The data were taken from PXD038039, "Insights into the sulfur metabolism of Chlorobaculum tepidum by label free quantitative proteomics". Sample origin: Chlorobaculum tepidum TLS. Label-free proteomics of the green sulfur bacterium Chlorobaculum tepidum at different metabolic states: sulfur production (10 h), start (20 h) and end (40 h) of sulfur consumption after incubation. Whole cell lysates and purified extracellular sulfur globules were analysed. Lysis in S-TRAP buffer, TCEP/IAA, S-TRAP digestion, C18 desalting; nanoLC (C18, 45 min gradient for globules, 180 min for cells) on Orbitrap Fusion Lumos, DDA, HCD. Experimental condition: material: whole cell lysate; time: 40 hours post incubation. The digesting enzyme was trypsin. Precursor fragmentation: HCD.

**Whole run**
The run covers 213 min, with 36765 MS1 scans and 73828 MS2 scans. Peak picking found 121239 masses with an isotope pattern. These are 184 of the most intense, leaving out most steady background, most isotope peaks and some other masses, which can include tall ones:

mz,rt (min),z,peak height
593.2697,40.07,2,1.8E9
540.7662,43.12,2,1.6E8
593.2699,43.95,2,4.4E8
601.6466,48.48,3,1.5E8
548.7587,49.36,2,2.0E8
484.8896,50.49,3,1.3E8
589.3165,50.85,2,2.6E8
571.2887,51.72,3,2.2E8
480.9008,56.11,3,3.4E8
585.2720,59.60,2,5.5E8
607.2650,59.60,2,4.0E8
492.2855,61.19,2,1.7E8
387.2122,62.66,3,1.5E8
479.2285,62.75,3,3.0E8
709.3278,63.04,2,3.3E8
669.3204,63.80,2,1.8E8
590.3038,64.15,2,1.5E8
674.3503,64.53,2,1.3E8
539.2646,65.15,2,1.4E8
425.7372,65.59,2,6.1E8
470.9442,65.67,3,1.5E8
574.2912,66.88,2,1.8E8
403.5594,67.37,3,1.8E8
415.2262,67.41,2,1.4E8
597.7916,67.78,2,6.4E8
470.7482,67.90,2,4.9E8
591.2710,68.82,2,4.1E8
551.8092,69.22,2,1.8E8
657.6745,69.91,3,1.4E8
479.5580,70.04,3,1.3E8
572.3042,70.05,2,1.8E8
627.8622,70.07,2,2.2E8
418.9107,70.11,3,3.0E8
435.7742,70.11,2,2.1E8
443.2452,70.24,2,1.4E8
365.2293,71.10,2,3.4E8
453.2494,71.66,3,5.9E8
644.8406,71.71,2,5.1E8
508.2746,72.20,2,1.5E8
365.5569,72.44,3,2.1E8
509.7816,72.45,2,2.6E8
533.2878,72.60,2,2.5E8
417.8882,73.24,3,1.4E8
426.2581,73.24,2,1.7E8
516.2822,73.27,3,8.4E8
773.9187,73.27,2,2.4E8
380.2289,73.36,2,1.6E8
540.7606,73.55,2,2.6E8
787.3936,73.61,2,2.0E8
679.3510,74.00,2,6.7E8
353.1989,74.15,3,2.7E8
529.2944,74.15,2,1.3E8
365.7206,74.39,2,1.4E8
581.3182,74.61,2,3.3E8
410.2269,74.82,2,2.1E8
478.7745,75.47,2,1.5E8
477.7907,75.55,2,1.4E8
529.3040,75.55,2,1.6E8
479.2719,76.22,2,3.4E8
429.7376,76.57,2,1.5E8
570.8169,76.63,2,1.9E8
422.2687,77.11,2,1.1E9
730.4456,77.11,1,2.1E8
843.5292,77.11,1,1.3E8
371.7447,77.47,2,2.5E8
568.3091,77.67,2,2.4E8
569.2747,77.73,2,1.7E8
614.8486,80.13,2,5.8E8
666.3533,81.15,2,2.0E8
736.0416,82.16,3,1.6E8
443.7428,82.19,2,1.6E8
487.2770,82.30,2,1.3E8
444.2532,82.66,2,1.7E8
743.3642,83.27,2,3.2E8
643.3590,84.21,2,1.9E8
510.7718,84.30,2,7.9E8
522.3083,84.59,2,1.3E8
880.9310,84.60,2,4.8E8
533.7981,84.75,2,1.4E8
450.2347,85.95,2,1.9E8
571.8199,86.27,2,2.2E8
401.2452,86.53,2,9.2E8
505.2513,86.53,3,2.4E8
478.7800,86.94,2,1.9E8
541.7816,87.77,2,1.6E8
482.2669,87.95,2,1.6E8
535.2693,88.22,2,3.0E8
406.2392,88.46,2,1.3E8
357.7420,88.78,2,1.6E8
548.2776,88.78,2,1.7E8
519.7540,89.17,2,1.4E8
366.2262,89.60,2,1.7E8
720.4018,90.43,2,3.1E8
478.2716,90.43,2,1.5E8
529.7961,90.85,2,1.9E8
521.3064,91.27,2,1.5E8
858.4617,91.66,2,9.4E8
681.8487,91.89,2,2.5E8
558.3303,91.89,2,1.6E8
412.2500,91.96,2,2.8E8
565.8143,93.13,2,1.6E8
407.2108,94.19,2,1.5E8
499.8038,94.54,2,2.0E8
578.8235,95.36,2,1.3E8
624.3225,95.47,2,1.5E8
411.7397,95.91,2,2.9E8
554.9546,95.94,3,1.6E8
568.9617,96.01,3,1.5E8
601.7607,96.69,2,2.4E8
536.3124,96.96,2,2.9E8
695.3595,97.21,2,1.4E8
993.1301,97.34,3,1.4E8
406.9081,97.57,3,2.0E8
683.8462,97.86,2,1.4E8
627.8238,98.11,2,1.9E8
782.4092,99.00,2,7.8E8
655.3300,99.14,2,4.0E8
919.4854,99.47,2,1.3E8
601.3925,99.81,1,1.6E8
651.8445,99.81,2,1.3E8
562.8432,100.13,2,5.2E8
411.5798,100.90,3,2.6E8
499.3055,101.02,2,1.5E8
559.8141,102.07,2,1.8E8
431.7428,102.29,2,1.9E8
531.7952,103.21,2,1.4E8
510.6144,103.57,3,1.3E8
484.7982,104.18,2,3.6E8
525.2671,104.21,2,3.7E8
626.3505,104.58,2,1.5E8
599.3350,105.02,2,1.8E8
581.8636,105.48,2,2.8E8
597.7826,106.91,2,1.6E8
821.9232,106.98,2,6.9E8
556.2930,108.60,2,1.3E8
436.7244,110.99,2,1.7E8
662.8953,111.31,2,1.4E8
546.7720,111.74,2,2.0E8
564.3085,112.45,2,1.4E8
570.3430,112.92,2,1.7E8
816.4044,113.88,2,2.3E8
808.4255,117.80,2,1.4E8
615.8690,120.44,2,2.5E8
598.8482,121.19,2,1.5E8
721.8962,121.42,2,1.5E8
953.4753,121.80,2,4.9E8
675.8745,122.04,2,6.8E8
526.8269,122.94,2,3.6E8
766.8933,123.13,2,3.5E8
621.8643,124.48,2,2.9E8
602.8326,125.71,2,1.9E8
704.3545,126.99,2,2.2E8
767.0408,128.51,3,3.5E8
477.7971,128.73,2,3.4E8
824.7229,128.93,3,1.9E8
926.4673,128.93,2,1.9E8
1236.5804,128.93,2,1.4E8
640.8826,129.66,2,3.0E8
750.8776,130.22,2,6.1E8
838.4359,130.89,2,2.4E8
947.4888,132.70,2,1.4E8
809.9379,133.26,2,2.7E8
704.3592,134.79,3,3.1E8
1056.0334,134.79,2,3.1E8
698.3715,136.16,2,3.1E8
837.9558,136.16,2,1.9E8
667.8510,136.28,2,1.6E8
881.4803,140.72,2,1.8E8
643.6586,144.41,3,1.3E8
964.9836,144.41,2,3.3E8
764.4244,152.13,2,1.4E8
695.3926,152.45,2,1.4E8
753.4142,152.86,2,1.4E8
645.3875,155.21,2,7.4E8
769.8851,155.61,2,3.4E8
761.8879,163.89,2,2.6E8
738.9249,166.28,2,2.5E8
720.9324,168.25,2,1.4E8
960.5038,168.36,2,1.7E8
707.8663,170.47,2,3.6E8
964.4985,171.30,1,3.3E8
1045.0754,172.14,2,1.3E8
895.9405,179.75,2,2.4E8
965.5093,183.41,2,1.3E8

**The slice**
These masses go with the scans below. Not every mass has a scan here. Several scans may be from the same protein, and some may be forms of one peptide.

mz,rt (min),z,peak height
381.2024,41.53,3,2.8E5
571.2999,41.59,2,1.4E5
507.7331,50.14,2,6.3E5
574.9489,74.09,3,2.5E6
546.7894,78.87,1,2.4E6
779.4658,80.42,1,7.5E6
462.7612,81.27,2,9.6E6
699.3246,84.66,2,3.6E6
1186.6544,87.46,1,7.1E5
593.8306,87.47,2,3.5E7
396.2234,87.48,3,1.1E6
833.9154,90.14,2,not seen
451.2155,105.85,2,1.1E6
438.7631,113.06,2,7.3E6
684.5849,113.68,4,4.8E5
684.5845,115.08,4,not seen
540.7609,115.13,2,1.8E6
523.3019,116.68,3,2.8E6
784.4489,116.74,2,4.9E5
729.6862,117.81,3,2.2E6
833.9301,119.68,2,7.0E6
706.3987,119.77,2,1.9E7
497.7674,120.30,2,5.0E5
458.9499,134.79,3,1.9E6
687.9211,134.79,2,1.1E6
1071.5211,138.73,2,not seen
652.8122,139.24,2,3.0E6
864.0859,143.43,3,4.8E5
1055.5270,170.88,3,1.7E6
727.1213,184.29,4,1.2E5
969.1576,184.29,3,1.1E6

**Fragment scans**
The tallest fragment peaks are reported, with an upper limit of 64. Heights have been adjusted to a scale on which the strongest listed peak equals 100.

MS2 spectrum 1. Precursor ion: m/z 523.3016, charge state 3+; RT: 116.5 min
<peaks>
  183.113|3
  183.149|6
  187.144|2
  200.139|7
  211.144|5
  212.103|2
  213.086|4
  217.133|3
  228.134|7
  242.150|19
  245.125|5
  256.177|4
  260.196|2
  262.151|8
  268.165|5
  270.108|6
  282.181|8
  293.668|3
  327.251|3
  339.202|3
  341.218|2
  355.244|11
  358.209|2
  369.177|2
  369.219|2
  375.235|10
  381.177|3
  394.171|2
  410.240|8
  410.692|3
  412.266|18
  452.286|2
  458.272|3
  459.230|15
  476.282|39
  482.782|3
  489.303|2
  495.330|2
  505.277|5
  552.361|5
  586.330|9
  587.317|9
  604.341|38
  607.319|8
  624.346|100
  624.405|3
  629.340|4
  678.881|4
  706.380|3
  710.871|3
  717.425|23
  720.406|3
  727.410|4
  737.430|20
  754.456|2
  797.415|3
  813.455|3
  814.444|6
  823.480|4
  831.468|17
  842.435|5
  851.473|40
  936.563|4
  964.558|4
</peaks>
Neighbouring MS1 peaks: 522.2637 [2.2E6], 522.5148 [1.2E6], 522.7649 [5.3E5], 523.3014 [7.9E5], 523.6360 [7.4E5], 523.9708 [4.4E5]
What each peak is: 262.151 = y2, 375.235 = y3, 476.282 = y4, 604.341 = y5, 717.425 = y6, 831.468 = y7, 256.177 = b2, 355.244 = b3, 412.266 = b4, 624.346 = b6, 737.430 = b7, 369.219 = b7++, 851.473 = b8, 964.558 = b9, 482.782 = b9++, 245.125 = y2-NH3, 358.209 = y3-NH3, 458.272 = y4-H2O, 586.330 = y5-H2O, 587.317 = y5-NH3, 293.668 = y5-H2O++, 813.455 = y7-H2O, 814.444 = y7-NH3, 720.406 = b7-NH3, 327.251 = a3, 823.480 = a8, 936.563 = a9, 200.139 = int(IN-CO), 213.086 = int(PD), 228.134 = int(IN), 242.150 = int(LQ), 270.108 = int(GPD), 341.218 = int(INL), 369.177 = int(VGPD)
Proposed peptide: RVVGPDINLQTLSR
Estimated probability: 0.99

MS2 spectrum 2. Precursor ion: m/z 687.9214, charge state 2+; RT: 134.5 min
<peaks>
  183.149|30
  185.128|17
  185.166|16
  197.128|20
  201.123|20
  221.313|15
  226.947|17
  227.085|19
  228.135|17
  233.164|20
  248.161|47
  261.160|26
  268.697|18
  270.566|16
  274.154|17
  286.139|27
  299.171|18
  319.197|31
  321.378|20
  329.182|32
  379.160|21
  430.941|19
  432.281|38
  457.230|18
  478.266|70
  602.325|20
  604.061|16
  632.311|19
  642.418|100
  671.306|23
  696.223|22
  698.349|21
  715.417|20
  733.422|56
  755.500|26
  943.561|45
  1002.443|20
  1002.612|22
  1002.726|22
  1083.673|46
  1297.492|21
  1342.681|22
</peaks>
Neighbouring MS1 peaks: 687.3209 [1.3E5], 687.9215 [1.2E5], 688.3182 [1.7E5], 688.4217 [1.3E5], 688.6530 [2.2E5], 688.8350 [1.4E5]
What each peak is: 248.161 = y2, 319.197 = y3, 432.281 = y4, 642.418 = y6, 755.500 = y7, 1083.673 = y10, 733.422 = b6, 943.561 = b8, 274.154 = b2-H2O, 602.325 = b5-H2O, 715.417 = b6-H2O, 329.182 = int(SQL), 379.160 = int(YSQ)
Proposed peptide: KYSQLIPILATK
Estimated probability: 0.99

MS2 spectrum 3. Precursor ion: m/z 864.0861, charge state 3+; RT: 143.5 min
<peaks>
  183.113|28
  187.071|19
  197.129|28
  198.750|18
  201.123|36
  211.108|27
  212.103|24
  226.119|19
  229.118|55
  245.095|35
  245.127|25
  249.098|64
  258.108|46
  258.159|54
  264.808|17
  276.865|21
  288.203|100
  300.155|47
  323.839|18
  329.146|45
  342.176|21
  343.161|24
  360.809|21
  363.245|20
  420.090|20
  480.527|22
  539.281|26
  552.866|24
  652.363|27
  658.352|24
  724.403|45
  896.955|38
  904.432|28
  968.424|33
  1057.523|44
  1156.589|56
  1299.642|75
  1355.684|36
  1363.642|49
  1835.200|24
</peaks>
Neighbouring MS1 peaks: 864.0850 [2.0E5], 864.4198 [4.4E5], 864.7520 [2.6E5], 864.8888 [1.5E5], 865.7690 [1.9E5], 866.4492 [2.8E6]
What each peak is: 968.424 = y8, 1363.642 = y13, 229.118 = b2, 343.161 = b3, 539.281 = b5, 652.363 = b6, 904.432 = y8-CH4SO, 1299.642 = y13-CH4SO, 211.108 = b2-H2O, 201.123 = a2, 212.103 = int(PGG)
Proposed peptide: EVNPVIPFSPM(ox)PGGALTANTQM(ox)MR
Estimated probability: 0.50
Also possible: EVNPVIPFSPM(ox)PGGALTANTQMM(ox)R, 0.40

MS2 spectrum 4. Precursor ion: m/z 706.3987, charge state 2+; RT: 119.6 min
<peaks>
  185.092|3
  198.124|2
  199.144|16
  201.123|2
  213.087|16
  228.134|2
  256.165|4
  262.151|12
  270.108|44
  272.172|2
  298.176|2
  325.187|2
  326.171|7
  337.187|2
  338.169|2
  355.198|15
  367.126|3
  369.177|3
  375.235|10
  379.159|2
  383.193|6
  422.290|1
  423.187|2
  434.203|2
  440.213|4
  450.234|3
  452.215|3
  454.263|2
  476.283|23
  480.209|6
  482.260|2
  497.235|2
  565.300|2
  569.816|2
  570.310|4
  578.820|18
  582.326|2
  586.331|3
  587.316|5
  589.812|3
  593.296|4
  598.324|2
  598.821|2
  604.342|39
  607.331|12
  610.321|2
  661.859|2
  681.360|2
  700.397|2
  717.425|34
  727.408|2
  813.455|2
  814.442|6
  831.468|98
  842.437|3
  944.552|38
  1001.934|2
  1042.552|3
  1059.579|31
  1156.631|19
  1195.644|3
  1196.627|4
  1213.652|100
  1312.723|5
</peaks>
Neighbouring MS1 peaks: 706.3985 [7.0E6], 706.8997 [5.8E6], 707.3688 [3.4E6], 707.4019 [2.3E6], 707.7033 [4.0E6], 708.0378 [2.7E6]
Compared with scan 1, this peptide measures about 156.10 Da lighter. The peaks in common include that scan's y2, y3, y4, y5, y6 and y7. Shifted by that mass: that scan's b3 to 199.144 (b2 here), b4 to 256.165 (b3 here).
What each peak is: 262.151 = y2, 375.235 = y3, 476.283 = y4, 604.342 = y5, 717.425 = y6, 831.468 = y7, 944.552 = y8, 1059.579 = y9, 1156.631 = y10, 578.820 = y10++, 1213.652 = y11, 607.331 = y11++, 1312.723 = y12, 199.144 = b2, 256.165 = b3, 586.331 = y5-H2O, 587.316 = y5-NH3, 700.397 = y6-NH3, 813.455 = y7-H2O, 814.442 = y7-NH3, 1042.552 = y9-NH3, 569.816 = y10-H2O++, 570.310 = y10-NH3++, 1195.644 = y11-H2O, 1196.627 = y11-NH3, 598.324 = y11-H2O++, 598.821 = y11-NH3++, 450.234 = b5-H2O, 185.092 = int(PD-CO), 201.123 = int(LS), 213.087 = int(PD), 228.134 = int(IN), 270.108 = int(GPD), 326.171 = int(PDI), 369.177 = int(VGPD), 383.193 = int(GPDI), 440.213 = int(PDIN), 681.360 = int(PDINLQ)
Proposed peptide: VVGPDINLQTLSR
Estimated probability: 0.99

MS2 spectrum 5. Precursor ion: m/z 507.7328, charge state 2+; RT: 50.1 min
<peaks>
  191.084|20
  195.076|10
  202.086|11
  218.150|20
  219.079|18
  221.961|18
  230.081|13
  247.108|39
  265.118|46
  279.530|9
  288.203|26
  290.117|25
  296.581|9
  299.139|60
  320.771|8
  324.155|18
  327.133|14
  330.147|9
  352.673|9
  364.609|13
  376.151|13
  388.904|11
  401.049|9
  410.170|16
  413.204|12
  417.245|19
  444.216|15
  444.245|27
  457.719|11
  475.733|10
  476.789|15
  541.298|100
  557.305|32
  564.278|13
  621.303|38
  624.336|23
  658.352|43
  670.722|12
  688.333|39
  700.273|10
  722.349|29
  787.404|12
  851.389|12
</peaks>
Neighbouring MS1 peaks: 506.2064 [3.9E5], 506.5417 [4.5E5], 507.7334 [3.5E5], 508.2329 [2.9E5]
What each peak is: 218.150 = y2, 444.245 = y4, 541.298 = y5, 688.333 = y6, 851.389 = y7, 327.133 = b2, 624.336 = y6-CH4SO, 410.170 = b3-CH4SO, 299.139 = a2, 475.733 = prec-CH4SO++, 324.155 = int(PPE)
Proposed peptide: YYM(ox)PPEAK
Estimated probability: 0.99
Probably co-isolated: EYTGM(ox)EIR, charge 2, m/z 507.73; its peaks: 288.203 = y2, 417.245 = y3, 564.278 = y4, 621.303 = y5, 722.349 = y6

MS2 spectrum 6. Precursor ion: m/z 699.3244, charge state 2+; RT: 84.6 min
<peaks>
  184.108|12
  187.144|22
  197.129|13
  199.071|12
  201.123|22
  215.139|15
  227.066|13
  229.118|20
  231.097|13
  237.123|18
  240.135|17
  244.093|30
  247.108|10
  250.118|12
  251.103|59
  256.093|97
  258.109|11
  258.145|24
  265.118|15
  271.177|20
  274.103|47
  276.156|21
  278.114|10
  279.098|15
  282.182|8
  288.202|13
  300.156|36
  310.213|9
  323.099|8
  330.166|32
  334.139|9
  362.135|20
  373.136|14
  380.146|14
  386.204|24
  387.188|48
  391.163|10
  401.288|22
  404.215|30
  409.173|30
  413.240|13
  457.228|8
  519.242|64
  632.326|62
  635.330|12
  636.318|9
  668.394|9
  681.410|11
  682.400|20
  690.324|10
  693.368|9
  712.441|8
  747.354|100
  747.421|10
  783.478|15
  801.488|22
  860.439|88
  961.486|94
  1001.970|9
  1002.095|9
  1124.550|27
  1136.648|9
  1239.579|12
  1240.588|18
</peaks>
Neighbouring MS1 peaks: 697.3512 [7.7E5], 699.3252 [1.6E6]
What each peak is: 276.156 = y2, 404.215 = y3, 519.242 = y4, 632.326 = y5, 747.354 = y6, 860.439 = y7, 961.486 = y8, 1124.550 = y9, 1239.579 = y10, 274.103 = b3, 258.145 = y2-H2O, 386.204 = y3-H2O, 387.188 = y3-NH3, 256.093 = b3-H2O, 690.324 = prec-H2O++, 187.144 = int(TL-CO), 197.129 = int(TL-H2O), 201.123 = int(LD-CO), 215.139 = int(TL), 229.118 = int(LD), 237.123 = int(YT-CO), 244.093 = int(DQ), 247.108 = int(YT-H2O), 251.103 = int(DY-CO), 258.109 = int(QE), 265.118 = int(YT), 279.098 = int(DY), 330.166 = int(TLD), 362.135 = int(TDY-H2O), 373.136 = int(DQE), 380.146 = int(TDY), 457.228 = int(LDID), 1240.588 = y10 M+1
Proposed peptide: GTDYTLDIDQEK
Estimated probability: 0.99

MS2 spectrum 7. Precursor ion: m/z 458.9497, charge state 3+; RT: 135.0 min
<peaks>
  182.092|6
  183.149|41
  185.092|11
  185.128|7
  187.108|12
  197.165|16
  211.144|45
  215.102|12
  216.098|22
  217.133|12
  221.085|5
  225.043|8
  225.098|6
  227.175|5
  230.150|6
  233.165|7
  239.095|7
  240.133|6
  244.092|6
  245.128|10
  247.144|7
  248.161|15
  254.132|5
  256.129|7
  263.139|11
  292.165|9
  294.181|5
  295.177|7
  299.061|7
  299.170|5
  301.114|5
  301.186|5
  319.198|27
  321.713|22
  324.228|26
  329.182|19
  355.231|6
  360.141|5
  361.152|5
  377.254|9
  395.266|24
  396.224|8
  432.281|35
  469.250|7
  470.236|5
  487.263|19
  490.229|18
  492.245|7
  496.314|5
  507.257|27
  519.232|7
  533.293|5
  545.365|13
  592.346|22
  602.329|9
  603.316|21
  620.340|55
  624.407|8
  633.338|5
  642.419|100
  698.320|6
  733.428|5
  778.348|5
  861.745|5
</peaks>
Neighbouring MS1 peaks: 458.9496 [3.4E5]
The same neutral mass as scan 2, in a different charge state. The peaks in common include that scan's b6, y2, y3, y4 and y6.
What each peak is: 248.161 = y2, 319.198 = y3, 432.281 = y4, 545.365 = y5, 642.419 = y6, 321.713 = y6++, 292.165 = b2, 507.257 = b4, 254.132 = b4++, 620.340 = b5, 733.428 = b6, 230.150 = y2-H2O, 301.186 = y3-H2O, 624.407 = y6-H2O, 490.229 = b4-NH3, 245.128 = b4-H2O++, 602.329 = b5-H2O, 603.316 = b5-NH3, 592.346 = a5, 183.149 = int(IP-CO), 185.128 = int(LA), 211.144 = int(IP), 216.098 = int(SQ), 227.175 = int(LI), 324.228 = int(LIP), 329.182 = int(SQL), 355.231 = int(QLI), 395.266 = int(PILA), 492.245 = int(YSQL), 496.314 = int(PILAT)
Proposed peptide: KYSQLIPILATK
Estimated probability: 0.99

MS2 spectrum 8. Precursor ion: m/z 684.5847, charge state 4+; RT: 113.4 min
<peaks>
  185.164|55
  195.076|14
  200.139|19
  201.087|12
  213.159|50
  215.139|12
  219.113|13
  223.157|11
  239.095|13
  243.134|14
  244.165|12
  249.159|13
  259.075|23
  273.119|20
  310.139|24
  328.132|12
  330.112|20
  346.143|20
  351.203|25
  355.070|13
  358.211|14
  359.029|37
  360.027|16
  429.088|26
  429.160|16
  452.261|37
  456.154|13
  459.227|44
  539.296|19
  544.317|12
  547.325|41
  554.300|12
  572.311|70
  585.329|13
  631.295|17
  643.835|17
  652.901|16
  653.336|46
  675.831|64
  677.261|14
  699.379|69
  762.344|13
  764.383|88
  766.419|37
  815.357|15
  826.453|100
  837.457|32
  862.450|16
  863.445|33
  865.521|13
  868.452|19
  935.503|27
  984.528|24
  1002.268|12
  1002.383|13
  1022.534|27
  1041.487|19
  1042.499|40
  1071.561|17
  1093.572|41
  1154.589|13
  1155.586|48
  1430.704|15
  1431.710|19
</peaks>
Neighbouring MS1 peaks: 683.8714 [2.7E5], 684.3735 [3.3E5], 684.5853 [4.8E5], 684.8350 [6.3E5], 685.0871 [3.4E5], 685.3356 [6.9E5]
What each peak is: 452.261 = y4, 539.296 = y5, 653.336 = y6, 766.419 = y7, 837.457 = y8, 984.528 = y9, 1071.561 = y10, 1430.704 = y13, 764.383 = y14++, 273.119 = b3, 200.139 = y2-H2O, 1431.710 = y13 M+1
Proposed peptide: ASNLKPM(ox)TTM(ox)TPPDFSFALNSPHAK
Estimated probability: 0.90
Probably co-isolated: QM(ox)ASGLSMPVGFK, charge 2, m/z 684.83; its peaks: 351.203 = y3, 547.325 = y5, 935.503 = y9, 1022.534 = y10, 1093.572 = y11

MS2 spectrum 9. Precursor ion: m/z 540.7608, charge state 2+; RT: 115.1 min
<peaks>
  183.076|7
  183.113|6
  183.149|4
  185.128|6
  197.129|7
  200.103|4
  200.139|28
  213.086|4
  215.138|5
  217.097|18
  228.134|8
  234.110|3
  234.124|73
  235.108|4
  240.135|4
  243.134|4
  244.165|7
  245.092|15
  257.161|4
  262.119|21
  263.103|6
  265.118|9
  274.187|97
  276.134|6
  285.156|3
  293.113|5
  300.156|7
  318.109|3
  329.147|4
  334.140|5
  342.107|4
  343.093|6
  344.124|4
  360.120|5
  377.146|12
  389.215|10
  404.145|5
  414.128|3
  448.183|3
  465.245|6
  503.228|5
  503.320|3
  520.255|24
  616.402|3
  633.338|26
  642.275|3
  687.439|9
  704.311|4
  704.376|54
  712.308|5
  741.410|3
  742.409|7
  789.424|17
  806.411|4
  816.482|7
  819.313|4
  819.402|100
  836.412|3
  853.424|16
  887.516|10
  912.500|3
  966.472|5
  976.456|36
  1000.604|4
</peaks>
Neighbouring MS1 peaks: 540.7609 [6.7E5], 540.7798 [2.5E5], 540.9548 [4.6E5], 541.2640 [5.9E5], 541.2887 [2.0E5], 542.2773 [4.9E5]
What each peak is: 274.187 = y2, 389.215 = y3, 520.255 = y4, 633.338 = y5, 704.376 = y6, 819.402 = y7, 966.472 = y8, 262.119 = b2, 377.146 = b3, 448.183 = b4, 257.161 = y2-NH3, 503.228 = y4-NH3, 245.092 = b2-NH3, 360.120 = b3-NH3, 234.124 = a2, 185.128 = int(AL), 235.108 = int(FD-CO), 263.103 = int(FD), 300.156 = int(DAL), 334.140 = int(FDA)
Proposed peptide: NFDALMDVR
Estimated probability: 0.99
Probably co-isolated: AQEYELAEAIEKVK, charge 3, m/z 540.95; its peaks: 200.103 = b2, 329.147 = b3, 503.320 = y4, 616.402 = y5, 687.439 = y6, 816.482 = y7, 887.516 = y8, 1000.604 = y9

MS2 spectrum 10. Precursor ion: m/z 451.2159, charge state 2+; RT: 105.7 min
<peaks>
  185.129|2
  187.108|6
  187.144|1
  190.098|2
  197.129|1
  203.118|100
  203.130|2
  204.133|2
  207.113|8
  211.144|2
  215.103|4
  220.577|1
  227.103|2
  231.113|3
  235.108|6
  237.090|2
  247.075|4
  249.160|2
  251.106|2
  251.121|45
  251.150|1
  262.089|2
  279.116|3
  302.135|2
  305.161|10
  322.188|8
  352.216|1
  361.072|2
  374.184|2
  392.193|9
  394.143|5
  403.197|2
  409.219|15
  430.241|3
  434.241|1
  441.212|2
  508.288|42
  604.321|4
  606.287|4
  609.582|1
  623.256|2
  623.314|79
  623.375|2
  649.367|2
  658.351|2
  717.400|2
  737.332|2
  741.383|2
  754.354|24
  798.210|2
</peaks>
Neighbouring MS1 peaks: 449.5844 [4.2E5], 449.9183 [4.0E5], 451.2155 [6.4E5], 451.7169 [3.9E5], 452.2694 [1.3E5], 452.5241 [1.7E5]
What each peak is: 322.188 = y2, 409.219 = y3, 508.288 = y4, 623.314 = y5, 754.354 = y6, 279.116 = b2, 394.143 = b3, 305.161 = y2-NH3, 392.193 = y3-NH3, 606.287 = y5-NH3, 737.332 = y6-NH3, 251.121 = a2, 187.108 = int(VS), 207.113 = int(SF-CO), 215.103 = int(DV), 235.108 = int(SF), 247.075 = int(MD), 302.135 = int(DVS)
Proposed peptide: FMDVSFR
Estimated probability: 0.99

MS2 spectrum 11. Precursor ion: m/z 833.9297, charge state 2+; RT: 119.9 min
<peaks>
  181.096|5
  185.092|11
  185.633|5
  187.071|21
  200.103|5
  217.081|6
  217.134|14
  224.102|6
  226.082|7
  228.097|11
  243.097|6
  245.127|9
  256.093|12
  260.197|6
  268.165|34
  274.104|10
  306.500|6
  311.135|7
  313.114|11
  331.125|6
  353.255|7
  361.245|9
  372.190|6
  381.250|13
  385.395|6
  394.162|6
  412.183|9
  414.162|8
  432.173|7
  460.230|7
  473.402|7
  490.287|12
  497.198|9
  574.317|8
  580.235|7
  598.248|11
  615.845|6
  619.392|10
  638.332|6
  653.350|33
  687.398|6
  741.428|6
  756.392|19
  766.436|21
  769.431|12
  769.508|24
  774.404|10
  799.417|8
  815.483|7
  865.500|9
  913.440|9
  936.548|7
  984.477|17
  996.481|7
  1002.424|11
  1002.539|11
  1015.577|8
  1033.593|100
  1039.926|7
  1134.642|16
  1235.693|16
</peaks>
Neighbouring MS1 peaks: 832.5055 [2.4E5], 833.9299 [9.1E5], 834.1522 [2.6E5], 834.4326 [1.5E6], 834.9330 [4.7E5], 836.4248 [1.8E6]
What each peak is: 260.197 = y2, 361.245 = y3, 490.287 = y4, 653.350 = y5, 766.436 = y6, 865.500 = y7, 936.548 = y8, 1033.593 = y9, 1134.642 = y10, 1235.693 = y11, 187.071 = b2, 274.104 = b3, 331.125 = b4, 432.173 = b5, 1015.577 = y9-H2O, 256.093 = b3-H2O, 313.114 = b4-H2O, 414.162 = b5-H2O, 268.165 = int(PAV), 381.250 = int(PAVI), 394.162 = int(YET)
Proposed peptide: DASGTTTPAVIYETIK
Estimated probability: 0.99

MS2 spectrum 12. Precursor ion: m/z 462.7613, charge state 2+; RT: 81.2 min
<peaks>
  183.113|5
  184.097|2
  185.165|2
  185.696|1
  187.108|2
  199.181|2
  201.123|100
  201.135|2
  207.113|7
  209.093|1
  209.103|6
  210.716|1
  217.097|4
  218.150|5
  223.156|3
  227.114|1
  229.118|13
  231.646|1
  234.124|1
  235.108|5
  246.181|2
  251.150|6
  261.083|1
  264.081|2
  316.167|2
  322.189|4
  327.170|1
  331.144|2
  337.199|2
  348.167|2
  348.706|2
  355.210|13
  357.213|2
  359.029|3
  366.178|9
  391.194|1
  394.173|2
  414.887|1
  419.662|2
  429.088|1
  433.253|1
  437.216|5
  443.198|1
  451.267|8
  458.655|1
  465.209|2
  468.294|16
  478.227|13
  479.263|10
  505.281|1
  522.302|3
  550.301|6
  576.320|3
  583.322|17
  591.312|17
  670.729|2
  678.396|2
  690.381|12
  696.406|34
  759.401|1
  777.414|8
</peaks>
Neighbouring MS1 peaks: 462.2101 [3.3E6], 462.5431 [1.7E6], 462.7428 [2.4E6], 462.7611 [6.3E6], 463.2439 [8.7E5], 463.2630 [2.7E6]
What each peak is: 218.150 = y2, 355.210 = y3, 468.294 = y4, 583.322 = y5, 696.406 = y6, 348.706 = y6++, 229.118 = b2, 337.199 = y3-H2O, 451.267 = y4-NH3, 678.396 = y6-H2O, 201.123 = a2, 209.103 = int(HA), 223.156 = int(LH-CO), 251.150 = int(LH), 322.189 = int(LHA), 366.178 = int(DLH), 437.216 = int(DLHA), 479.263 = int(IDLH)
Proposed peptide: DIIDLHAK
Estimated probability: 0.99

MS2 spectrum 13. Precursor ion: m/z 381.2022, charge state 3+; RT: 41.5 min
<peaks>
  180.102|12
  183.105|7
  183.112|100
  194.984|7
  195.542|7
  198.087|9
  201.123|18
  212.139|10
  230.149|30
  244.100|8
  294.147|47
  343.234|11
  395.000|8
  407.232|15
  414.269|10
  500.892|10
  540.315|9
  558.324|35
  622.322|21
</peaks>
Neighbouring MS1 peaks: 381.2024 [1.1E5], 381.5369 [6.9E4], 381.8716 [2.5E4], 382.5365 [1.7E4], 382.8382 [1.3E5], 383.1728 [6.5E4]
What each peak is: 294.147 = y2, 407.232 = y3, 622.322 = y6, 230.149 = y2-CH4SO, 343.234 = y3-CH4SO, 414.269 = y4-CH4SO, 558.324 = y6-CH4SO, 201.123 = a2
Proposed peptide: EVYKGSAIM(ox)K
Estimated probability: 0.90

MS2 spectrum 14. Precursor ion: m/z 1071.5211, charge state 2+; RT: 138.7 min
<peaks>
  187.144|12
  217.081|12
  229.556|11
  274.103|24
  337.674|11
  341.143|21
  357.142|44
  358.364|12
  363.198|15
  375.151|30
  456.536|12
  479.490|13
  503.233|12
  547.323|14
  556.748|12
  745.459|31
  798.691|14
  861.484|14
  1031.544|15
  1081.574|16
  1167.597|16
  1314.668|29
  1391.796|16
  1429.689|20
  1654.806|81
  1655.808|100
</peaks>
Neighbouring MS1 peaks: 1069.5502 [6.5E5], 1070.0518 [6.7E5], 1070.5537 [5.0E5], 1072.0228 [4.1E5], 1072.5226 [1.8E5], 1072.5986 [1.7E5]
What each peak is: 363.198 = y3, 547.323 = y5, 745.459 = y7, 1167.597 = y11, 1314.668 = y12, 1429.689 = y13, 1654.806 = y15, 274.103 = b3, 375.151 = b4, 357.142 = b4-H2O, 217.081 = int(DT), 341.143 = int(PQD), 1655.808 = y15 M+1
Proposed peptide: TGDTIPQDFSGYDVVAITSR
Estimated probability: 0.90

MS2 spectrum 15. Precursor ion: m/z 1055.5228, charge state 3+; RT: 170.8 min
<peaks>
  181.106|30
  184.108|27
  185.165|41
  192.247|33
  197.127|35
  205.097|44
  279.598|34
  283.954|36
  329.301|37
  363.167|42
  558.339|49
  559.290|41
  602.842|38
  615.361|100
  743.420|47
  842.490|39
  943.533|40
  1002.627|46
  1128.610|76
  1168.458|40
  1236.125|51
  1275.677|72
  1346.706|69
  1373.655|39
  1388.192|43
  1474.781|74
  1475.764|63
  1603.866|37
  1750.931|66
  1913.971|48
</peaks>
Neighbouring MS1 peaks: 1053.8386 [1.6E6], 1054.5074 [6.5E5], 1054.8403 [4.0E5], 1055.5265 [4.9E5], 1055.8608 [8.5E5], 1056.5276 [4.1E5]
What each peak is: 558.339 = y4, 615.361 = y5, 743.420 = y6, 842.490 = y7, 943.533 = y8, 1128.610 = y10, 1275.677 = y11, 1346.706 = y12, 1474.781 = y13, 1236.125 = y21++, 197.127 = int(PV), 205.097 = int(GF), 363.167 = int(SQF), 559.290 = int(PVSQF)
Proposed peptide: GGFGSSVTPVSQFYFQQAFANTVQGPWKK isolated at M+1
Estimated probability: 0.85

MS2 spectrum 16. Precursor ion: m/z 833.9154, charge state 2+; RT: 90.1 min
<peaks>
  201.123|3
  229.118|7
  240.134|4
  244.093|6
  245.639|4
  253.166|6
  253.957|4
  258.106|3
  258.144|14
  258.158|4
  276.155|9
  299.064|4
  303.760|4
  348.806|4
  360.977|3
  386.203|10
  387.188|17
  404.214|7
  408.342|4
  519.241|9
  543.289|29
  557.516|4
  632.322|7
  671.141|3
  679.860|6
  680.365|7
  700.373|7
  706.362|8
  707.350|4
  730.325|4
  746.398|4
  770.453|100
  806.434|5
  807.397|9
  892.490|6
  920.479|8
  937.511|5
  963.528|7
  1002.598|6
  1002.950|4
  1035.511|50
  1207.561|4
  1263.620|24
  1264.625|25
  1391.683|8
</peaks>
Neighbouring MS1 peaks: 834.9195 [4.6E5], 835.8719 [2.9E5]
Compared with scan 6, the neutral mass is about 269.18 Da heavier. Shared peaks include that scan's y2, y3, y4 and y5. Shifted by that mass: scan 6's b3 to 543.289 (b5 here).
What each peak is: 276.155 = y2, 404.214 = y3, 519.241 = y4, 632.322 = y5, 543.289 = b5, 807.397 = b7, 920.479 = b8, 1035.511 = b9, 1263.620 = b11, 1391.683 = b12, 258.144 = y2-H2O, 386.203 = y3-H2O, 387.188 = y3-NH3, 730.325 = y6-NH3, 253.166 = b2-NH3, 892.490 = a8, 201.123 = int(LD-CO), 229.118 = int(LD), 244.093 = int(DQ), 1264.625 = b11 M+1
Proposed peptide: LRGTDYTLDIDQEK
Estimated probability: 0.99

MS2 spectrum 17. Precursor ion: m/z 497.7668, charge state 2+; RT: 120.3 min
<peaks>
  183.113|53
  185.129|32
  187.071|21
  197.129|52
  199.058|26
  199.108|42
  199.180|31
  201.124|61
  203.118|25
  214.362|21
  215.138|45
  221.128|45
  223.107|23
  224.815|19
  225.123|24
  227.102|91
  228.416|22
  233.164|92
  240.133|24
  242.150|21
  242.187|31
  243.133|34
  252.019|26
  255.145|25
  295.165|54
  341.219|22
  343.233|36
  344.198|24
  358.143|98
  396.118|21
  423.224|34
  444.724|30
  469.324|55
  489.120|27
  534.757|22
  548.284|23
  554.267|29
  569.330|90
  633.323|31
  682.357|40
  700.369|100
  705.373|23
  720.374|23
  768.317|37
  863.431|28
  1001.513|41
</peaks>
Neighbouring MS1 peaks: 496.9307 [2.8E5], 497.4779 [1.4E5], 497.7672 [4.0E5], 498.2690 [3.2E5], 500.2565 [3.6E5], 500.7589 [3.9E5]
What each peak is: 295.165 = y2, 242.187 = b2, 343.233 = b3, 569.330 = b5, 700.369 = b6, 863.431 = b7, 682.357 = b6-H2O, 358.143 = int(PEM)
Proposed peptide: KLTPEMYL
Estimated probability: 0.99

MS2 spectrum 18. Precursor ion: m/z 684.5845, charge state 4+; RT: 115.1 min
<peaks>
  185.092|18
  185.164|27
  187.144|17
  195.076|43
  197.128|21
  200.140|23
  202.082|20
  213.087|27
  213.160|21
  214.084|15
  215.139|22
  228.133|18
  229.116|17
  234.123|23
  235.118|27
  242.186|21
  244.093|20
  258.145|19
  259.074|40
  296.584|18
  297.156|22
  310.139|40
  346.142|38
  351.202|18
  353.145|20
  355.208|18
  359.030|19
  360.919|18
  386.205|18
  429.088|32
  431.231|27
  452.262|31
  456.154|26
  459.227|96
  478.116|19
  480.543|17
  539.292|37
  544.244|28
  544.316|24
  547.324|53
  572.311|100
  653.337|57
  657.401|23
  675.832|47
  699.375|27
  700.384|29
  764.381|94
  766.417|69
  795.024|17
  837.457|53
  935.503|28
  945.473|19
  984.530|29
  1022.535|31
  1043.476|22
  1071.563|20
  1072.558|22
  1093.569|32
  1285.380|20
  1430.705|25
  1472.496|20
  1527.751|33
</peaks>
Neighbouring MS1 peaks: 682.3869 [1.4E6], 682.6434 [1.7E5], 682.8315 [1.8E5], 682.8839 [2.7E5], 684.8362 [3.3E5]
Same precursor as scan 8, but 2 min later. Shared peaks include that scan's y5, y6, y7, y8, y9, y10, y13 and y14++.
What each peak is: 355.208 = y3, 452.262 = y4, 539.292 = y5, 653.337 = y6, 766.417 = y7, 837.457 = y8, 984.530 = y9, 1071.563 = y10, 1430.705 = y13, 1527.751 = y14, 764.381 = y14++, 386.205 = b4, 200.140 = y2-H2O, 310.139 = int(PPD), 346.142 = int(PM(ox)T), 544.244 = int(PPDFS), 1072.558 = y10 M+1
Proposed peptide: ASNLKPM(ox)TTM(ox)TPPDFSFALNSPHAK
Estimated probability: 0.90

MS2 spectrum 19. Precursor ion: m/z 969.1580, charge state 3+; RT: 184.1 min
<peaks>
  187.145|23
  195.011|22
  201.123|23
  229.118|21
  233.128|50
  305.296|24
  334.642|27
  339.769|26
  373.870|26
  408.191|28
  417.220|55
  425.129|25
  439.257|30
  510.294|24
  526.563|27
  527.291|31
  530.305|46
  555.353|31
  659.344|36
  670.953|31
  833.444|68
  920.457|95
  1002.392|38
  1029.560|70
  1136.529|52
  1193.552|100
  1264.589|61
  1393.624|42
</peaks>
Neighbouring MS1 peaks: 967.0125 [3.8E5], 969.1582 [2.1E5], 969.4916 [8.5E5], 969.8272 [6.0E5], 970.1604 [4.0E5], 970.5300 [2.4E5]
What each peak is: 417.220 = y5, 530.305 = y6, 659.344 = y7, 920.457 = y9, 1136.529 = y11, 1193.552 = y12, 1264.589 = y13, 1393.624 = y14, 833.444 = b7, 1029.560 = b9, 201.123 = int(VE-CO), 229.118 = int(VE), 439.257 = int(PVLE), 510.294 = int(PVLEA)
Proposed peptide: VKTEDFLPVLEAAVEAGTDNFEIGGGAR
Estimated probability: 0.90

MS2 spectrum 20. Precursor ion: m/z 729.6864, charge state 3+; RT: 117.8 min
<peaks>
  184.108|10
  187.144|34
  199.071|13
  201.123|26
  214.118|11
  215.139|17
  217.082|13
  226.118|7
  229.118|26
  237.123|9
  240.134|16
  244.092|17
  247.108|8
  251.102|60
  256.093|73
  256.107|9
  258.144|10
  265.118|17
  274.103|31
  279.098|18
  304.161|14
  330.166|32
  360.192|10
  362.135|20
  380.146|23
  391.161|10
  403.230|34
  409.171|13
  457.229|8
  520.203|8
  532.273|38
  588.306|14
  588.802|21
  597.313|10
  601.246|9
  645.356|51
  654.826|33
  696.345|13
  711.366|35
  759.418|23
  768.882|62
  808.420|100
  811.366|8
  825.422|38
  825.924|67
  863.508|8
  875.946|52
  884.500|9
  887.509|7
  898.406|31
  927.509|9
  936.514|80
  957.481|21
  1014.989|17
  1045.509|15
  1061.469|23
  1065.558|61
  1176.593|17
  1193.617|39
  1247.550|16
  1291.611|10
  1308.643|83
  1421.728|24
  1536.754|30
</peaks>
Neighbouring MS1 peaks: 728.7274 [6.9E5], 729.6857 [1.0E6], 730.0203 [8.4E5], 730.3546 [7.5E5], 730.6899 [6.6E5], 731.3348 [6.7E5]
Against scan 6, the neutral mass is about 789.40 Da heavier. Recurring here: scan 6's b3. Moved by the same mass: that scan's y2 to 1065.558 (y8 here), y3 to 1193.617 (y9 here), y4 to 1308.643 (y10 here), y5 to 1421.728 (y11 here), y6 to 1536.754 (y12 here).
What each peak is: 304.161 = y2, 403.230 = y3, 532.273 = y4, 645.356 = y5, 808.420 = y6, 936.514 = y7, 1065.558 = y8, 1193.617 = y9, 597.313 = y9++, 1308.643 = y10, 654.826 = y10++, 1421.728 = y11, 711.366 = y11++, 1536.754 = y12, 768.882 = y12++, 825.422 = y13++, 875.946 = y14++, 957.481 = y15++, 1014.989 = y16++, 274.103 = b3, 1176.593 = y9-NH3, 588.306 = y9-H2O++, 588.802 = y9-NH3++, 1291.611 = y10-NH3, 256.093 = b3-H2O, 520.203 = b5-H2O, 187.144 = int(TL-CO), 199.071 = int(TD-H2O), 201.123 = int(LD-CO), 215.139 = int(TL), 217.082 = int(TD), 229.118 = int(LD), 237.123 = int(YT-CO), 240.134 = int(EK-H2O), 244.092 = int(DQ), 247.108 = int(YT-H2O), 251.102 = int(DY-CO), 258.144 = int(EK), 265.118 = int(YT), 279.098 = int(DY), 330.166 = int(TLD), 362.135 = int(TDY-H2O), 380.146 = int(TDY), 457.229 = int(LDID), 825.924 = y13++ M+1
Proposed peptide: GTDYTLDIDQEKYLEVER
Estimated probability: 0.99

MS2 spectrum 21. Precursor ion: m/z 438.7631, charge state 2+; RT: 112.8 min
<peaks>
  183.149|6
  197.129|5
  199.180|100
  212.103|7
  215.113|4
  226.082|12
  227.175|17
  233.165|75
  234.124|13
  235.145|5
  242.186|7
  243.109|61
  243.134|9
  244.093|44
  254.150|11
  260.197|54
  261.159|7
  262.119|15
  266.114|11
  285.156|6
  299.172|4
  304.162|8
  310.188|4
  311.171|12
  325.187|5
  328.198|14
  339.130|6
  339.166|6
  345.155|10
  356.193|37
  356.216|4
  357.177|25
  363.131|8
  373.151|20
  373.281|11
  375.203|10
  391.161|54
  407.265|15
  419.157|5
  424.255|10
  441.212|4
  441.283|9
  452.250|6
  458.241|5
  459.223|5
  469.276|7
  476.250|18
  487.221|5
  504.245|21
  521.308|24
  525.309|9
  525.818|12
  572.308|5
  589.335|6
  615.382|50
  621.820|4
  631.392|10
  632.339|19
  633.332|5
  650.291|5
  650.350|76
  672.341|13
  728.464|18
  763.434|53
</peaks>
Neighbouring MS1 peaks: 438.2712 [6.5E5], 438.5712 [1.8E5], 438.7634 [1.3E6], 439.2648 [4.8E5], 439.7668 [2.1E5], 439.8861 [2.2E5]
What each peak is: 260.197 = y2, 407.265 = y3, 521.308 = y4, 261.159 = y4++, 650.350 = y5, 763.434 = y6, 227.175 = b2, 356.216 = b3, 242.186 = y2-H2O, 632.339 = y5-H2O, 452.250 = b4-H2O, 199.180 = a2, 339.166 = int(LEN-H2O), 357.177 = int(LEN), 373.151 = int(ENF-H2O), 375.203 = int(NFI), 391.161 = int(ENF), 504.245 = int(LENF)
Proposed peptide: LLENFIK
Estimated probability: 0.99

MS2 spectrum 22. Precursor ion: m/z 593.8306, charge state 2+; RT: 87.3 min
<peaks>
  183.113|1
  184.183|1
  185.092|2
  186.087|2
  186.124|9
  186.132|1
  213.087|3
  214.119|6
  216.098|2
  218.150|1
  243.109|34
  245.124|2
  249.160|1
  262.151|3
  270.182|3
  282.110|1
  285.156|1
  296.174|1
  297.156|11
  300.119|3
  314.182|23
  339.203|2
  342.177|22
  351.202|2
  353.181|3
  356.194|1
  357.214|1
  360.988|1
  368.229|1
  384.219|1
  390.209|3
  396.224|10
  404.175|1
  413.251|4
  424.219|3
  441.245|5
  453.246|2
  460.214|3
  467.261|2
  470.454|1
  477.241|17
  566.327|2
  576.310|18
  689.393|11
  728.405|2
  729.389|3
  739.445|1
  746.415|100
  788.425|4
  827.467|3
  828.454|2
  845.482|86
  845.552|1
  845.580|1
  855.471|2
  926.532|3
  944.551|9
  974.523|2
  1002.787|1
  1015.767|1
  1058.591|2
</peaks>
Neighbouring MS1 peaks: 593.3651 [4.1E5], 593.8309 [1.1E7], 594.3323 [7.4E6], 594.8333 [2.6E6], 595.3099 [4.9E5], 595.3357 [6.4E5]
What each peak is: 262.151 = y2, 390.209 = y3, 477.241 = y4, 576.310 = y5, 689.393 = y6, 746.415 = y7, 845.482 = y8, 944.551 = y9, 1058.591 = y10, 243.109 = b3, 342.177 = b4, 441.245 = b5, 245.124 = y2-NH3, 460.214 = y4-NH3, 728.405 = y7-H2O, 729.389 = y7-NH3, 827.467 = y8-H2O, 828.454 = y8-NH3, 424.219 = b5-NH3, 314.182 = a4, 413.251 = a5, 186.087 = int(AN), 186.124 = int(NV-CO), 214.119 = int(NV), 216.098 = int(SQ), 270.182 = int(VGL), 285.156 = int(ANV), 357.214 = int(GLVS)
Proposed peptide: GANVVGLVSQSR
Estimated probability: 0.99

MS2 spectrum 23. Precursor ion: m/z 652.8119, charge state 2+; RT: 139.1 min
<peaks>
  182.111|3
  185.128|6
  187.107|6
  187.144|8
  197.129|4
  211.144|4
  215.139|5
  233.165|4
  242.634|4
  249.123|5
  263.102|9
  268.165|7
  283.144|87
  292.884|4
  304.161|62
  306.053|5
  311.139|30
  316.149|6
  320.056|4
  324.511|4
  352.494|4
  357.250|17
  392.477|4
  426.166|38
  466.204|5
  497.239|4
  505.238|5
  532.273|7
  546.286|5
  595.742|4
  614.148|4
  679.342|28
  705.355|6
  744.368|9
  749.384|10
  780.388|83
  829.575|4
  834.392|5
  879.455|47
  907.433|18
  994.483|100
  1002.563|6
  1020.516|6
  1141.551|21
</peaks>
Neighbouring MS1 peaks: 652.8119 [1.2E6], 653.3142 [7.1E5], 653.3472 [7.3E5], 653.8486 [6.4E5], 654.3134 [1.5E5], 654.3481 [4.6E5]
What each peak is: 304.161 = y2, 532.273 = y4, 679.342 = y5, 780.388 = y6, 879.455 = y7, 994.483 = y8, 1141.551 = y9, 311.139 = b2, 426.166 = b3, 283.144 = a2, 249.123 = int(TF), 263.102 = int(FD), 316.149 = int(DVT)
Proposed peptide: YFDVTFLDER
Estimated probability: 0.99

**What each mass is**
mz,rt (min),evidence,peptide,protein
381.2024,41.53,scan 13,EVYKGSAIM(ox)K,bchR
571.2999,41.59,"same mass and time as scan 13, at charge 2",EVYKGSAIM(ox)K,bchR
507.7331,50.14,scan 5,YYM(ox)PPEAK,oadA
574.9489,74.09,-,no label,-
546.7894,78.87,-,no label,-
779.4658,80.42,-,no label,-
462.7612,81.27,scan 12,DIIDLHAK,oadA
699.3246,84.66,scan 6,GTDYTLDIDQEK,oadA
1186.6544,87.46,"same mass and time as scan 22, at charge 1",GANVVGLVSQSR,oadA
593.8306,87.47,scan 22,GANVVGLVSQSR,oadA
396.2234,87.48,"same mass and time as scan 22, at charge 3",GANVVGLVSQSR,oadA
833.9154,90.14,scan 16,LRGTDYTLDIDQEK,oadA
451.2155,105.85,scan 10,FMDVSFR,oadA
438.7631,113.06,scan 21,LLENFIK,bchR
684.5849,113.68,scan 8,ASNLKPM(ox)TTM(ox)TPPDFSFALNSPHAK,bchR
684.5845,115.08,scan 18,ASNLKPM(ox)TTM(ox)TPPDFSFALNSPHAK,bchR
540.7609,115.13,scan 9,NFDALMDVR,oadA
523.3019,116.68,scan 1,RVVGPDINLQTLSR,oadA
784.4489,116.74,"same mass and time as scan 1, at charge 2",RVVGPDINLQTLSR,oadA
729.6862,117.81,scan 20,GTDYTLDIDQEKYLEVER,oadA
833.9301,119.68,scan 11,DASGTTTPAVIYETIK,oadA
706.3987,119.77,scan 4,VVGPDINLQTLSR,oadA
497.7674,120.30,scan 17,KLTPEMYL,bchR
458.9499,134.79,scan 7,KYSQLIPILATK,bchR
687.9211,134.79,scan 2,KYSQLIPILATK,bchR
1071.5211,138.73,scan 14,TGDTIPQDFSGYDVVAITSR,bchR
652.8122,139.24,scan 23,YFDVTFLDER,bchR
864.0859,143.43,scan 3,EVNPVIPFSPM(ox)PGGALTANTQM(ox)MR (site uncertain),oadA
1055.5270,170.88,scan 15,GGFGSSVTPVSQFYFQQAFANTVQGPWKK isolated at M+1,oadA
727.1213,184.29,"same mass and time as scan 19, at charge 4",VKTEDFLPVLEAAVEAGTDNFEIGGGAR,oadA
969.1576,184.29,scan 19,VKTEDFLPVLEAAVEAGTDNFEIGGGAR,oadA

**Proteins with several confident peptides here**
- Scans 1, 3, 4, 5, 6, 9, 10, 11, 12, 15, 16, 19, 20 and 22: 14 peptides of Oxaloacetate decarboxylase, alpha subunit (oadA, Q8KE56). These scans cover residues 6-12, 23-50, 71-104, 116-124, 185-200, 261-280, 289-320 and 342-370 of its 627 residues.
- Scans 2, 7, 8, 13, 14, 17, 18, 21 and 23: 7 peptides of Bacteriochlorophyllide d C-12(1)-methyltransferase (bchR, Q8KCU0). These scans cover residues 58-87, 156-192, 407-413, 417-426 and 449-456 of its 456 residues.